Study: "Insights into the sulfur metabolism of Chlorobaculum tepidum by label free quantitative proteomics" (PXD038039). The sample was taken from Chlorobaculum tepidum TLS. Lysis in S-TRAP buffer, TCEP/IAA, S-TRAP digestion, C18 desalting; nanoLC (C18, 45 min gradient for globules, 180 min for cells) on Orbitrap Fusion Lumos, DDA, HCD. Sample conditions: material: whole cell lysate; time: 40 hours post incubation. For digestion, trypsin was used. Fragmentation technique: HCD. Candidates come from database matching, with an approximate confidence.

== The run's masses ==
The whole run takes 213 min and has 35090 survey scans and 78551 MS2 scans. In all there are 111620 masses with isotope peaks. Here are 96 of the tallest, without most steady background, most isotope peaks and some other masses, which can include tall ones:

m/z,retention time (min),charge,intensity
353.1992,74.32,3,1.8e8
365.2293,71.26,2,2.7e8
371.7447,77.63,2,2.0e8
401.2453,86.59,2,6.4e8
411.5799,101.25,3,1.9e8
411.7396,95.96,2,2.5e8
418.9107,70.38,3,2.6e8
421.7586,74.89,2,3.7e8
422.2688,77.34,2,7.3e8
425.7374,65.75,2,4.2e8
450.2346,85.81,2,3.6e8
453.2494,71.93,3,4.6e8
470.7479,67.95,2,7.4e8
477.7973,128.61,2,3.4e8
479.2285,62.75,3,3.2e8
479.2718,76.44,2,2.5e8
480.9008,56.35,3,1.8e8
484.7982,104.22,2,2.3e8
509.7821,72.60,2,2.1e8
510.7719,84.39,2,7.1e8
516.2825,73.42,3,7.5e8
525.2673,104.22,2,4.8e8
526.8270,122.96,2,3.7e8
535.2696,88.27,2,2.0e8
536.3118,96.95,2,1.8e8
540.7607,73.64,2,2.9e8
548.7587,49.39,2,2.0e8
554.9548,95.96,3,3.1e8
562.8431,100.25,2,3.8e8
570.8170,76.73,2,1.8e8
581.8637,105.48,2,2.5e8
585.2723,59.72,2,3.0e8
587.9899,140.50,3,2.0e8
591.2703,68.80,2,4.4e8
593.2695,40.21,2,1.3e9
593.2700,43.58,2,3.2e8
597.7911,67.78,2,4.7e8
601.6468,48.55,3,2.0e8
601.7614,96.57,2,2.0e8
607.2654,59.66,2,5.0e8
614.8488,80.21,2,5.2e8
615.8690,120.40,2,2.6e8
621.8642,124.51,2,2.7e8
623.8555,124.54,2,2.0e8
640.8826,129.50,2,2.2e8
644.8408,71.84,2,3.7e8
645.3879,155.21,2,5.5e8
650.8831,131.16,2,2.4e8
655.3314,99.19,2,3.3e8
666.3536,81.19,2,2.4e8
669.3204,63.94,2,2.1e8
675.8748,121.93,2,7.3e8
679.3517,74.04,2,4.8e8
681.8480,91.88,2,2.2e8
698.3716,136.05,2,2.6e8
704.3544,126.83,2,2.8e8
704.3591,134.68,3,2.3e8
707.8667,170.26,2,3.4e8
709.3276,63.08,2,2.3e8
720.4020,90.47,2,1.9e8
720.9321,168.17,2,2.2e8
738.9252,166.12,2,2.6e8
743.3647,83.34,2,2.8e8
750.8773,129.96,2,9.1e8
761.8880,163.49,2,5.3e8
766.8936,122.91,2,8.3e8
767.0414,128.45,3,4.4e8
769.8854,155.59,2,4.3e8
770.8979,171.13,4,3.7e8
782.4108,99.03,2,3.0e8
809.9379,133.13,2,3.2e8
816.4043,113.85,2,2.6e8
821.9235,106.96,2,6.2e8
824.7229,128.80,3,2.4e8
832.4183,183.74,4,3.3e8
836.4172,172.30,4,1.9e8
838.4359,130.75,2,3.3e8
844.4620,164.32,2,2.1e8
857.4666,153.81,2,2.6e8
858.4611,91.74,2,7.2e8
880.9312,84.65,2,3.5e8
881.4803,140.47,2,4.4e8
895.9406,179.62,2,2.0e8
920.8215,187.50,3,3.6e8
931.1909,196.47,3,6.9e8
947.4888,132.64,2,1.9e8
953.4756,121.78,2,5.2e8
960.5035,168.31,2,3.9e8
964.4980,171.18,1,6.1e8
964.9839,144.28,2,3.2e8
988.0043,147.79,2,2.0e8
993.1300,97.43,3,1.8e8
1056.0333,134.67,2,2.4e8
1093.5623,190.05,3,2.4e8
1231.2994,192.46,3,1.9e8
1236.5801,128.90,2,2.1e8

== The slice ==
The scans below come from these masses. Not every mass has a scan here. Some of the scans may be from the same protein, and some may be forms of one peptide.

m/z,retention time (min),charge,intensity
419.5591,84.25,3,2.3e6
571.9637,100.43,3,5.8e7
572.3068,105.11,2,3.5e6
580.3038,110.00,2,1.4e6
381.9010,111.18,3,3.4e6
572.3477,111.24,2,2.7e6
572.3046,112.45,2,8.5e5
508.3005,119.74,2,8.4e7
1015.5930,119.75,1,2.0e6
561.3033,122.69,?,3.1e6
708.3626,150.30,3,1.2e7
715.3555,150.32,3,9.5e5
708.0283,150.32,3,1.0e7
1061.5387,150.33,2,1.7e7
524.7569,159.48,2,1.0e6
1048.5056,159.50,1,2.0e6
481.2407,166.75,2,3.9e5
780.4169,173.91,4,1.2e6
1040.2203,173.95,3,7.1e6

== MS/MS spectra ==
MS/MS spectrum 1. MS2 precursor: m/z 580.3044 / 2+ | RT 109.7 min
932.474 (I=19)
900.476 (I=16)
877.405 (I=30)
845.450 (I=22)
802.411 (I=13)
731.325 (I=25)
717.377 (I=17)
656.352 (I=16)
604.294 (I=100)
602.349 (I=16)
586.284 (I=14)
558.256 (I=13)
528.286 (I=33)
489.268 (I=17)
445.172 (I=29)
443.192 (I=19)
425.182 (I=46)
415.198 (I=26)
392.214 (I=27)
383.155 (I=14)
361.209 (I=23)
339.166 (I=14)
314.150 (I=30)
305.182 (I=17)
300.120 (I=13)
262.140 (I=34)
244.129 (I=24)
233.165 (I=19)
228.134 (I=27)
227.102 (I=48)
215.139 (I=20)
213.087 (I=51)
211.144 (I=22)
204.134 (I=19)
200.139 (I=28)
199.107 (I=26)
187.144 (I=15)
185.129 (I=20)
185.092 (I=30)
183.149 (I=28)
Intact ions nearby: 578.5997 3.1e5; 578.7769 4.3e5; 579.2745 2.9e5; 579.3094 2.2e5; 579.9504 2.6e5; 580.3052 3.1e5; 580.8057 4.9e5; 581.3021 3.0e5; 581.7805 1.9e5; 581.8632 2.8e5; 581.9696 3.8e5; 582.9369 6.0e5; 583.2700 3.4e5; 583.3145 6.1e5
Peak assignments: y2 +DK = 262.14, y3 +V = 361.21, y4 +Q = 489.27, y5 +I = 602.35, b2 +IP = 211.14, b4 +EW(+31.99) = 558.26, y2-H2O = 244.13, y6-H2O = 802.41, a2 = 183.15
Assignment: IPEW(+31.99)IQVDK (fairly high, 90%)
From: Small ribosomal subunit protein uS4 (rpsD, P59129)

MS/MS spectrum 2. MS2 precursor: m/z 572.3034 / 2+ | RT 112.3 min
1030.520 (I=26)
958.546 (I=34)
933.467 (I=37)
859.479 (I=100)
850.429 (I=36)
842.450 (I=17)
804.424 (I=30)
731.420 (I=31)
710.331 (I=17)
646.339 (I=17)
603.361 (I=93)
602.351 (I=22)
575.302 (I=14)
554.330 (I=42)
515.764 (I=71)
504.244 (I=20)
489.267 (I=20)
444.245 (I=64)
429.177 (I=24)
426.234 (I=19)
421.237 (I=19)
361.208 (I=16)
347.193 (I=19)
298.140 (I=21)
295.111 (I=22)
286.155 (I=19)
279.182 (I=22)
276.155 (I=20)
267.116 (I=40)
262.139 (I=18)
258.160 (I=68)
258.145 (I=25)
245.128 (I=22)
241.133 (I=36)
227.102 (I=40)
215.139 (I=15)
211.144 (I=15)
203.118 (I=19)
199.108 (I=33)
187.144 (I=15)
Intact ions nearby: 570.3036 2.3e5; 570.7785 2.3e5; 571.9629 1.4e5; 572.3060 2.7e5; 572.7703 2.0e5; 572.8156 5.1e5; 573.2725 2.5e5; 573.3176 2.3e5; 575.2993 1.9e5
Compared with scan 1, this peptide measures about 16.00 Da lighter. The peaks in common include that scan's b2, y2, y3, y4 and y5.
Peak assignments: y2 +DK = 262.14, y3 +V = 361.21, y4 +Q = 489.27, y5 +I = 602.35, y6 +W(+15.99) = 804.42, y7 +E = 933.47, y8 +P = 1030.52, y8^2+ = 515.76, b2 +IP = 211.14, int PEW(+15.99) = 429.18
Assignment: IPEW(+15.99)IQVDK (fairly high, 90%)
From: Small ribosomal subunit protein uS4 (rpsD, P59129)

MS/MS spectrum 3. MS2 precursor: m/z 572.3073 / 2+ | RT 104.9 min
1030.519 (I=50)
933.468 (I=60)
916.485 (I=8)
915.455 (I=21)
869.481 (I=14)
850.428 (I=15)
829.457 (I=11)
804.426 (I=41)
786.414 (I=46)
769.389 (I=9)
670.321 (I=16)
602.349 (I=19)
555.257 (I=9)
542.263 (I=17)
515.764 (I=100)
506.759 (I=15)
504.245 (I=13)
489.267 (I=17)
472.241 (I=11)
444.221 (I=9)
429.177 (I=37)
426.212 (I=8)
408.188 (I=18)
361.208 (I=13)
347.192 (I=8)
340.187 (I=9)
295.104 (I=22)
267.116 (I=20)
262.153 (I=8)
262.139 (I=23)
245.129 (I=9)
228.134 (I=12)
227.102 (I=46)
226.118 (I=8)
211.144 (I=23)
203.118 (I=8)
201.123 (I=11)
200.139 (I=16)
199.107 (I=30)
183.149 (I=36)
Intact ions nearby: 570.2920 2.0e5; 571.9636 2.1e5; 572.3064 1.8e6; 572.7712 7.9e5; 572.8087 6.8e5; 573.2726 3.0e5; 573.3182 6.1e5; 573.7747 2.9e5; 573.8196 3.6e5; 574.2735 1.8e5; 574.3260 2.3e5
The same precursor as scan 2, but 7 min earlier. The peaks in common include scan 2's y2, y3, y4, y5, y6, y7, y8 and y8^2+.
Peak assignments: y2 +DK = 262.14, y3 +V = 361.21, y4 +Q = 489.27, y5 +I = 602.35, y6 +W(+15.99) = 804.43, y7 +E = 933.47, y8 +P = 1030.52, y8^2+ = 515.76, b2 +IP = 211.14, b3 +E = 340.19, b4 +W(+15.99) = 542.26, y4-NH3 = 472.24, y6-H2O = 786.41, y7-H2O = 915.46, y8-H2O^2+ = 506.76, a2 = 183.15, int PE-CO = 199.11, int QV-CO = 200.14, int PE = 227.10, int QV = 228.13, int PEW(+15.99) = 429.18, int W(+15.99)IQ = 444.22, int PEW(+15.99)IQ = 670.32, int PEW(+15.99)IQV = 769.39
Assignment: IPEW(+15.99)IQVDK (fairly high, 90%)
From: Small ribosomal subunit protein uS4 (rpsD, P59129)

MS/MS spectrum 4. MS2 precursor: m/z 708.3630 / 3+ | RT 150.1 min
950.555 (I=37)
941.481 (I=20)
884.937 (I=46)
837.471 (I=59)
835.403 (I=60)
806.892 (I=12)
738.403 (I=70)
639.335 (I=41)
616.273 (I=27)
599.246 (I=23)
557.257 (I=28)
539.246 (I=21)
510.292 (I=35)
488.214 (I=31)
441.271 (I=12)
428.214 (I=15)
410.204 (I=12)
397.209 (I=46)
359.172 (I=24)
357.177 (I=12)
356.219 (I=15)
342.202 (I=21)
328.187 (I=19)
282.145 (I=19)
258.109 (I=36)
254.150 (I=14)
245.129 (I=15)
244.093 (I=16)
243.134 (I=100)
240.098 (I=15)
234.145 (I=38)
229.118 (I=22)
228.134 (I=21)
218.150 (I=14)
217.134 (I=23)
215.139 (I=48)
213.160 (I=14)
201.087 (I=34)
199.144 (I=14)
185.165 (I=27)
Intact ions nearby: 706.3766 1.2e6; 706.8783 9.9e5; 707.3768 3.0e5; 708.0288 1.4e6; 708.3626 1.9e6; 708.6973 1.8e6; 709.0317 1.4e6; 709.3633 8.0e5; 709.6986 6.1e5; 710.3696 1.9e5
Peak assignments: y2 +SK = 234.15, y3 +Y = 397.21, y4 +L = 510.29, y5 +E = 639.34, y6 +V = 738.40, y7 +V = 837.47, y8 +L = 950.56, b2 +EA = 201.09, b4 +VQ = 428.21, b5 +E = 557.26, b3-H2O = 282.15, b4-H2O = 410.20, b5-H2O = 539.25, int VVE = 328.19, int VEL = 342.20, int VQE = 357.18, int PFN = 359.17, int LVVE = 441.27, int EPFN = 488.21, int PFNEQ = 616.27
Assignment: EAVQEPFNEQLVVELYSK selected as M+1 (high, 99%)
From: Small ribosomal subunit protein uS4 (rpsD, P59129)

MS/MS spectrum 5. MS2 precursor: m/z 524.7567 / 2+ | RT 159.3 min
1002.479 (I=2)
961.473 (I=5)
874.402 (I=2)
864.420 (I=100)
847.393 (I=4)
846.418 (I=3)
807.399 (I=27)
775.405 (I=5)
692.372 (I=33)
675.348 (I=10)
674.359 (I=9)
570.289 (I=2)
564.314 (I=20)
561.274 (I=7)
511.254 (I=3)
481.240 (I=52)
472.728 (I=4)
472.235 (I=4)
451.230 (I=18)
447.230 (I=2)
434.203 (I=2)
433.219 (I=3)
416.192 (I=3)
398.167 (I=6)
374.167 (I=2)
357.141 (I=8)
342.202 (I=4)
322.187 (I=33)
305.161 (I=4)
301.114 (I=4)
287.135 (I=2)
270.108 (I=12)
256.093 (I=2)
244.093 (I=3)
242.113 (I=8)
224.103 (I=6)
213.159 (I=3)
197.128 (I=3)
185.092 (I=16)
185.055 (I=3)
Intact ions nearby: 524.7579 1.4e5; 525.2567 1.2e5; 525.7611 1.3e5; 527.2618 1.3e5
Peak assignments: y2 +FR = 322.19, y3 +E = 451.23, y4 +I = 564.31, y5 +Q = 692.37, y6 +D = 807.40, y7 +G = 864.42, y8 +P = 961.47, y8^2+ = 481.24, b2 +SP = 185.09, b3 +G = 242.11, b4 +D = 357.14, b8 = 874.40, y2-NH3 = 305.16, y3-H2O = 433.22, y3-NH3 = 434.20, y5-H2O = 674.36, y5-NH3 = 675.35, y7-H2O = 846.42, y7-NH3 = 847.39, y8-H2O^2+ = 472.24, y8-NH3^2+ = 472.73, b3-H2O = 224.10, int DQ = 244.09, int PGD = 270.11, int GDQ = 301.11, int PGDQ = 398.17, int PGDQI = 511.25
Assignment: SPGDQIEFR (high, 99%)
From: Small ribosomal subunit protein uS4 (rpsD, P59129)

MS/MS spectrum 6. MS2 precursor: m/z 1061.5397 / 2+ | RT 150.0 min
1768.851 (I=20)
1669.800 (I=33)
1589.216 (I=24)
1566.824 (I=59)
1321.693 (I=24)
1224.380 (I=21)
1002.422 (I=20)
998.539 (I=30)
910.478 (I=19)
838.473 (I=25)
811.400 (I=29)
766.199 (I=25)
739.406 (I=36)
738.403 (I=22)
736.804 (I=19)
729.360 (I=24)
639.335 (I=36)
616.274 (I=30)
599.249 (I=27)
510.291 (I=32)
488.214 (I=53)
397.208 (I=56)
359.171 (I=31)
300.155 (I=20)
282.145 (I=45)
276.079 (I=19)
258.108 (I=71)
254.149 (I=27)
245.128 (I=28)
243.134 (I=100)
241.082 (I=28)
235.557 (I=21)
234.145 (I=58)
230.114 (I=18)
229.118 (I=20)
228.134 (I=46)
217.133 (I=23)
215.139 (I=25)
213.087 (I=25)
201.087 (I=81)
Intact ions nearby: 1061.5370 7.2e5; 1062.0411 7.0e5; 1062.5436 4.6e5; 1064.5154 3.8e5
Peak assignments: y2 +SK = 234.15, y3 +Y = 397.21, y4 +L = 510.29, y5 +E = 639.34, y6 +V = 738.40, y11 = 1321.69, b2 +EA = 201.09, b3 +V = 300.16, b3-H2O = 282.15, int PFN = 359.17, int EPFN = 488.21, int PFNEQ = 616.27, int PFNEQL = 729.36
Assignment: EAVQEPFNEQLVVELYSK (fairly high, 90%)
From: Small ribosomal subunit protein uS4 (rpsD, P59129)

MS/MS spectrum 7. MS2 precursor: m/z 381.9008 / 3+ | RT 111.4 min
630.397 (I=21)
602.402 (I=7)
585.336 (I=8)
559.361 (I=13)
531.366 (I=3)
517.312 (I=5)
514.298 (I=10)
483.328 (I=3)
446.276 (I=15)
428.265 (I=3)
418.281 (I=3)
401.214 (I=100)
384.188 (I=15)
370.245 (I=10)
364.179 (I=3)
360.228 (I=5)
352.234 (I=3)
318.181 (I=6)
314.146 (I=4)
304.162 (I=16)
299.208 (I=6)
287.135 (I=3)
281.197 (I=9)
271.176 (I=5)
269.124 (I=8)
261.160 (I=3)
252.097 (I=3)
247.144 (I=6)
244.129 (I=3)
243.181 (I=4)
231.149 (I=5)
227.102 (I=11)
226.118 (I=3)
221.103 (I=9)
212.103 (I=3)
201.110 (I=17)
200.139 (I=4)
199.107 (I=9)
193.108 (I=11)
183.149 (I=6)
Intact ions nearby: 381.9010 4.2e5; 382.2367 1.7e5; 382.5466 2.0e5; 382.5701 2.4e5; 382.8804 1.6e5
Peak assignments: y2 +ER = 304.16, y3 +P = 401.21, y3^2+ = 201.11, y4 +I = 514.30, y5 +A = 585.34, b2 +KA = 200.14, b3 +V = 299.21, b4 +F = 446.28, b5 +L = 559.36, b6 +A = 630.40, y2-NH3 = 287.14, y3-NH3 = 384.19, b3-H2O = 281.20, b4-H2O = 428.27, b5-H2O^2+ = 271.18, a4 = 418.28, a5 = 531.37, a6 = 602.40, int PE-CO = 199.11, int PE = 227.10, int VF = 247.14, int FL = 261.16, int AVF = 318.18, int VFL = 360.23
Assignment: KAVFLAIPER (high, 99%)
From: Small ribosomal subunit protein uS4 (rpsD, P59129)

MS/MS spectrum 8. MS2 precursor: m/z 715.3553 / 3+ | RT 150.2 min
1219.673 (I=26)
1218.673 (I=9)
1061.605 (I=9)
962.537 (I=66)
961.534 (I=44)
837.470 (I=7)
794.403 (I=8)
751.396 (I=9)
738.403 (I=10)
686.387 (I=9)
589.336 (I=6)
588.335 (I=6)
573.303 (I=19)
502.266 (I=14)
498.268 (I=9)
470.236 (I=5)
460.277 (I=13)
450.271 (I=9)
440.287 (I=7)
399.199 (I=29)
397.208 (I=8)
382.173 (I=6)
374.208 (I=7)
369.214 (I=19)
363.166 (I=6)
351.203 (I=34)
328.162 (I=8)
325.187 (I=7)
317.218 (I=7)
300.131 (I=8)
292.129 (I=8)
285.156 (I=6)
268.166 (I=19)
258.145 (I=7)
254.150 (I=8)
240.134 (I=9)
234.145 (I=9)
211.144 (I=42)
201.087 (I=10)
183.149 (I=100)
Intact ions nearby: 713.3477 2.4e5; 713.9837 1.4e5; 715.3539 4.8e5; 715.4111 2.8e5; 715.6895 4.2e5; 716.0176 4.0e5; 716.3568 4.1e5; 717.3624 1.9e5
Peak assignments: y2 +SK = 234.15, y3 +Y = 397.21, y6 +VEL = 738.40, y7 +V = 837.47, y13^2+ = 794.40, b2 +EA = 201.09
Assignment: EAVQEPFNEQLVVELYSK and a sodium ion in place of a proton (+21.982 Da), position not fixed by the fragments (low, 40%)
From: Small ribosomal subunit protein uS4 (rpsD, P59129), if the peptide is right

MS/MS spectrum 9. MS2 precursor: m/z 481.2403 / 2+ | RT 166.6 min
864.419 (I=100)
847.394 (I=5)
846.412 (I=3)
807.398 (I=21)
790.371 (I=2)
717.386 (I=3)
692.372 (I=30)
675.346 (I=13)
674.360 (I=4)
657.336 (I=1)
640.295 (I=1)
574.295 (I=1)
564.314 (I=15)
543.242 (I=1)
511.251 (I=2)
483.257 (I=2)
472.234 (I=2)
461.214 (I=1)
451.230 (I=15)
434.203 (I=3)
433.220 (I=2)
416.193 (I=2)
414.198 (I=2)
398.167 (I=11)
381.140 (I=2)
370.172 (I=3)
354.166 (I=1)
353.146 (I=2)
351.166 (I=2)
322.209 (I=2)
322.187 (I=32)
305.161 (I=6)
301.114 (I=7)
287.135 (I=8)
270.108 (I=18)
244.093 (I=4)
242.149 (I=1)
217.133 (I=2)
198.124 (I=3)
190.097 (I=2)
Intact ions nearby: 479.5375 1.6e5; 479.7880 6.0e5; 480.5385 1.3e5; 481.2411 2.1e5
Relative to scan 5, this peptide measures about 87.03 Da lighter. Shared peaks include that scan's y2, y3, y4, y5, y6 and y7. Moved by the same mass: scan 5's b4 to 270.11 (b3 here).
Peak assignments: y2 +FR = 322.19, y3 +E = 451.23, y4 +I = 564.31, y5 +Q = 692.37, y6 +D = 807.40, y7 +G = 864.42, b3 +PGD = 270.11, b4 +Q = 398.17, b5 +I = 511.25, b6 +E = 640.30, y2-NH3 = 305.16, y3-H2O = 433.22, y3-NH3 = 434.20, y5-H2O = 674.36, y5-NH3 = 675.35, y6-NH3 = 790.37, y7-H2O = 846.41, y7-NH3 = 847.39, b4-NH3 = 381.14, a4 = 370.17, a5 = 483.26, precursor-H2O^2+ = 472.23, int QI = 242.15, int DQ = 244.09, int GDQ = 301.11, int GDQI = 414.20
Assignment: PGDQIEFR (high, 99%)
From: Small ribosomal subunit protein uS4 (rpsD, P59129)

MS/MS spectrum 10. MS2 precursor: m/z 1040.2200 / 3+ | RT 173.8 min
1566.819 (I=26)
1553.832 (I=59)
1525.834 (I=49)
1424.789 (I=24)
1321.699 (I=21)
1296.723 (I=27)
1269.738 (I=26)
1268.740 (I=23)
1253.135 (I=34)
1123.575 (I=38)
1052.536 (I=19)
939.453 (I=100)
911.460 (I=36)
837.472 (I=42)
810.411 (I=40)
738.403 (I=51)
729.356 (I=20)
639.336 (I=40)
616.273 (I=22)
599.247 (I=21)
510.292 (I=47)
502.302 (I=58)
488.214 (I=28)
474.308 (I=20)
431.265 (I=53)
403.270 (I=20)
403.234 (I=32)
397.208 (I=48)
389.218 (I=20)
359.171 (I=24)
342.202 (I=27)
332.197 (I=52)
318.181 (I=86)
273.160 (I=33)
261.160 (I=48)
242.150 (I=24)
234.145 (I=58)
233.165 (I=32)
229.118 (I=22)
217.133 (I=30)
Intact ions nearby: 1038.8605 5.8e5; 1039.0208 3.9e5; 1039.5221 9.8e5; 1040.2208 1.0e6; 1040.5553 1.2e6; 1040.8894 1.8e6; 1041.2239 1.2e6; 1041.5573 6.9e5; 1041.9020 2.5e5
Relative to scan 6, this peptide measures about 996.57 Da heavier. The peaks in common include that scan's y2, y3, y4, y5, y6 and y11. Moved by the same mass: scan 6's b3 to 1296.72 (b12 here).
Peak assignments: y2 +SK = 234.15, y3 +Y = 397.21, y4 +L = 510.29, y5 +E = 639.34, y6 +V = 738.40, y7 +V = 837.47, y11 = 1321.70, b3 +AVF = 318.18, b4 +L = 431.27, b5 +A = 502.30, b12 = 1296.72, b13 +Q = 1424.79, b14 +E = 1553.83, y18-H2O^2+ = 1052.54, a4 = 403.27, a5 = 474.31, a12 = 1268.74, a14 = 1525.83, int VE = 229.12, int FL-CO = 233.17, int QL = 242.15, int FL = 261.16, int FLA = 332.20, int VEL = 342.20, int PFN = 359.17, int EPFN = 488.21, int PFNEQ = 616.27, int PFNEQL = 729.36, a12 isotope = 1269.74
Assignment: AVFLAIPEREAVQEPFNEQLVVELYSK (high, 99%)
From: Small ribosomal subunit protein uS4 (rpsD, P59129)

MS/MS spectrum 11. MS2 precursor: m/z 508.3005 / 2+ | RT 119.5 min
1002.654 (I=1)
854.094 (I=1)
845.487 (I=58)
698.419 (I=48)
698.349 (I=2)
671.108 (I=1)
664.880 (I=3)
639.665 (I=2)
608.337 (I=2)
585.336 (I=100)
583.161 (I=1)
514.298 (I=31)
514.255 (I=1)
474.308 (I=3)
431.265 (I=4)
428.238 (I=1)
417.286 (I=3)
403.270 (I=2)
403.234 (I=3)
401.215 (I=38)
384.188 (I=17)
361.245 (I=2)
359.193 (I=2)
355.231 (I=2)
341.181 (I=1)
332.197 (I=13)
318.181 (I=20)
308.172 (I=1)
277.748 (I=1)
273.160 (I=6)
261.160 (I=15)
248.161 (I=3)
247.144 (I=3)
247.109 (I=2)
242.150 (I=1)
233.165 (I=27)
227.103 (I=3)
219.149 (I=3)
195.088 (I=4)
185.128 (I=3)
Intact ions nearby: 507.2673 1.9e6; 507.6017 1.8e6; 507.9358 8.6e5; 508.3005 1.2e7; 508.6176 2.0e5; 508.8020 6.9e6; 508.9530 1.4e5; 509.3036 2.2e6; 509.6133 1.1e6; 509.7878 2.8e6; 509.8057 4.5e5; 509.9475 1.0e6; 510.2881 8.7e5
Against scan 7, this peptide measures about 128.09 Da lighter. Recurring here: that scan's y3, y4 and y5. Shifted by that mass: scan 7's b4 to 318.18 (b3 here), b5 to 431.27 (b4 here).
Peak assignments: y3 +PER = 401.22, y4 +I = 514.30, y5 +A = 585.34, y6 +L = 698.42, y7 +F = 845.49, b3 +AVF = 318.18, b4 +L = 431.27, y3-NH3 = 384.19, a4 = 403.27, int LA = 185.13, int VF-CO = 219.15, int PE = 227.10, int FL-CO = 233.17, int VF = 247.14, int FL = 261.16, int FLA = 332.20
Assignment: AVFLAIPER (high, 99%)
From: Small ribosomal subunit protein uS4 (rpsD, P59129)

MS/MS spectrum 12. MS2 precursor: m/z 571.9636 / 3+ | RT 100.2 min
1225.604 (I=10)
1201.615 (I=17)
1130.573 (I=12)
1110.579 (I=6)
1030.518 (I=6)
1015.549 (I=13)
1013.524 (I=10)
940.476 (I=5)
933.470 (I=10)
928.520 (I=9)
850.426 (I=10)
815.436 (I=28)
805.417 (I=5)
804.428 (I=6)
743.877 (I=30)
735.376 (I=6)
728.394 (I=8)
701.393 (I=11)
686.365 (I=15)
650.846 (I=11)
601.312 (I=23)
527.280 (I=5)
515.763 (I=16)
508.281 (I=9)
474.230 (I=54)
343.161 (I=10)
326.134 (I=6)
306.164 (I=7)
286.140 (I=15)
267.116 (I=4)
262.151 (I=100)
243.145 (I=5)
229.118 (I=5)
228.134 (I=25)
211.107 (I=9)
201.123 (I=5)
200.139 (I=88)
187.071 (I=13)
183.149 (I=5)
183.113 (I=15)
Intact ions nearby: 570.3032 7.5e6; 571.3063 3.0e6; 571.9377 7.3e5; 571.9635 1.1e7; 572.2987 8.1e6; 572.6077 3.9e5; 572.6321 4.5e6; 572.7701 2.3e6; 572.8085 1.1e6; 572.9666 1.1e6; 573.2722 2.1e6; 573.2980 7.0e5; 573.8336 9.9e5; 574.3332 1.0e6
Peak assignments: y2 +SR = 262.15, y4 +PD = 474.23, y6 +KV = 701.39, y7 +N = 815.44, y8 +L = 928.52, y9 +S = 1015.55, y9^2+ = 508.28, y10 +D = 1130.57, y11 +A = 1201.62, y11^2+ = 601.31, y12^2+ +V = 650.85, y13^2+ +A = 686.37, y14^2+ +D = 743.88, b2 +NL = 228.13, b3 +D = 343.16, b2-NH3 = 211.11, b3-NH3 = 326.13, a2 = 200.14, int SL-H2O = 183.11, int DA = 187.07, int SL = 201.12, int LD = 229.12, int NK = 243.15, int DAV = 286.14
Assignment: NLDAVADSLNKVPDSR (high, 99%)
From: Small ribosomal subunit protein uS4 (rpsD, P59129)

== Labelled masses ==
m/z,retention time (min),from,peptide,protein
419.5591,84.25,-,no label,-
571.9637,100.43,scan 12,NLDAVADSLNKVPDSR,rpsD
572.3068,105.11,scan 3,IPEW(+15.99)IQVDK,rpsD
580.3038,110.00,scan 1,IPEW(+31.99)IQVDK,rpsD
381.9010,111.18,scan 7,KAVFLAIPER,rpsD
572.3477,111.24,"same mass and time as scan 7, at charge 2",KAVFLAIPER,rpsD
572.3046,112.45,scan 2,IPEW(+15.99)IQVDK,rpsD
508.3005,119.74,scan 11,AVFLAIPER,rpsD
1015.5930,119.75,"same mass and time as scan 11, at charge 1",AVFLAIPER,rpsD
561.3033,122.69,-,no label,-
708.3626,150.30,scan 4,EAVQEPFNEQLVVELYSK selected as M+1,rpsD
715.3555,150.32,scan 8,"EAVQEPFNEQLVVELYSK, carrying a sodium ion in place of a proton (+21.982 Da) at an undetermined site (only a guess)","rpsD, if the peptide is right"
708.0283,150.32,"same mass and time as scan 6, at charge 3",EAVQEPFNEQLVVELYSK,rpsD
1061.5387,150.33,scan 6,EAVQEPFNEQLVVELYSK,rpsD
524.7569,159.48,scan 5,SPGDQIEFR,rpsD
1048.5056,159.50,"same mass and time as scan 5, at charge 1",SPGDQIEFR,rpsD
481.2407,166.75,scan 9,PGDQIEFR,rpsD
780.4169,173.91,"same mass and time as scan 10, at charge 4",AVFLAIPEREAVQEPFNEQLVVELYSK,rpsD
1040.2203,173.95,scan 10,AVFLAIPEREAVQEPFNEQLVVELYSK,rpsD

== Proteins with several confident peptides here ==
- Scans 1, 2, 3, 4, 5, 6, 7, 9, 10, 11 and 12: 8 peptides of Small ribosomal subunit protein uS4 (rpsD, P59129). These scans cover residues 135-143, 148-172 and 176-203 of its 203 residues. Scan 8 may belong here too.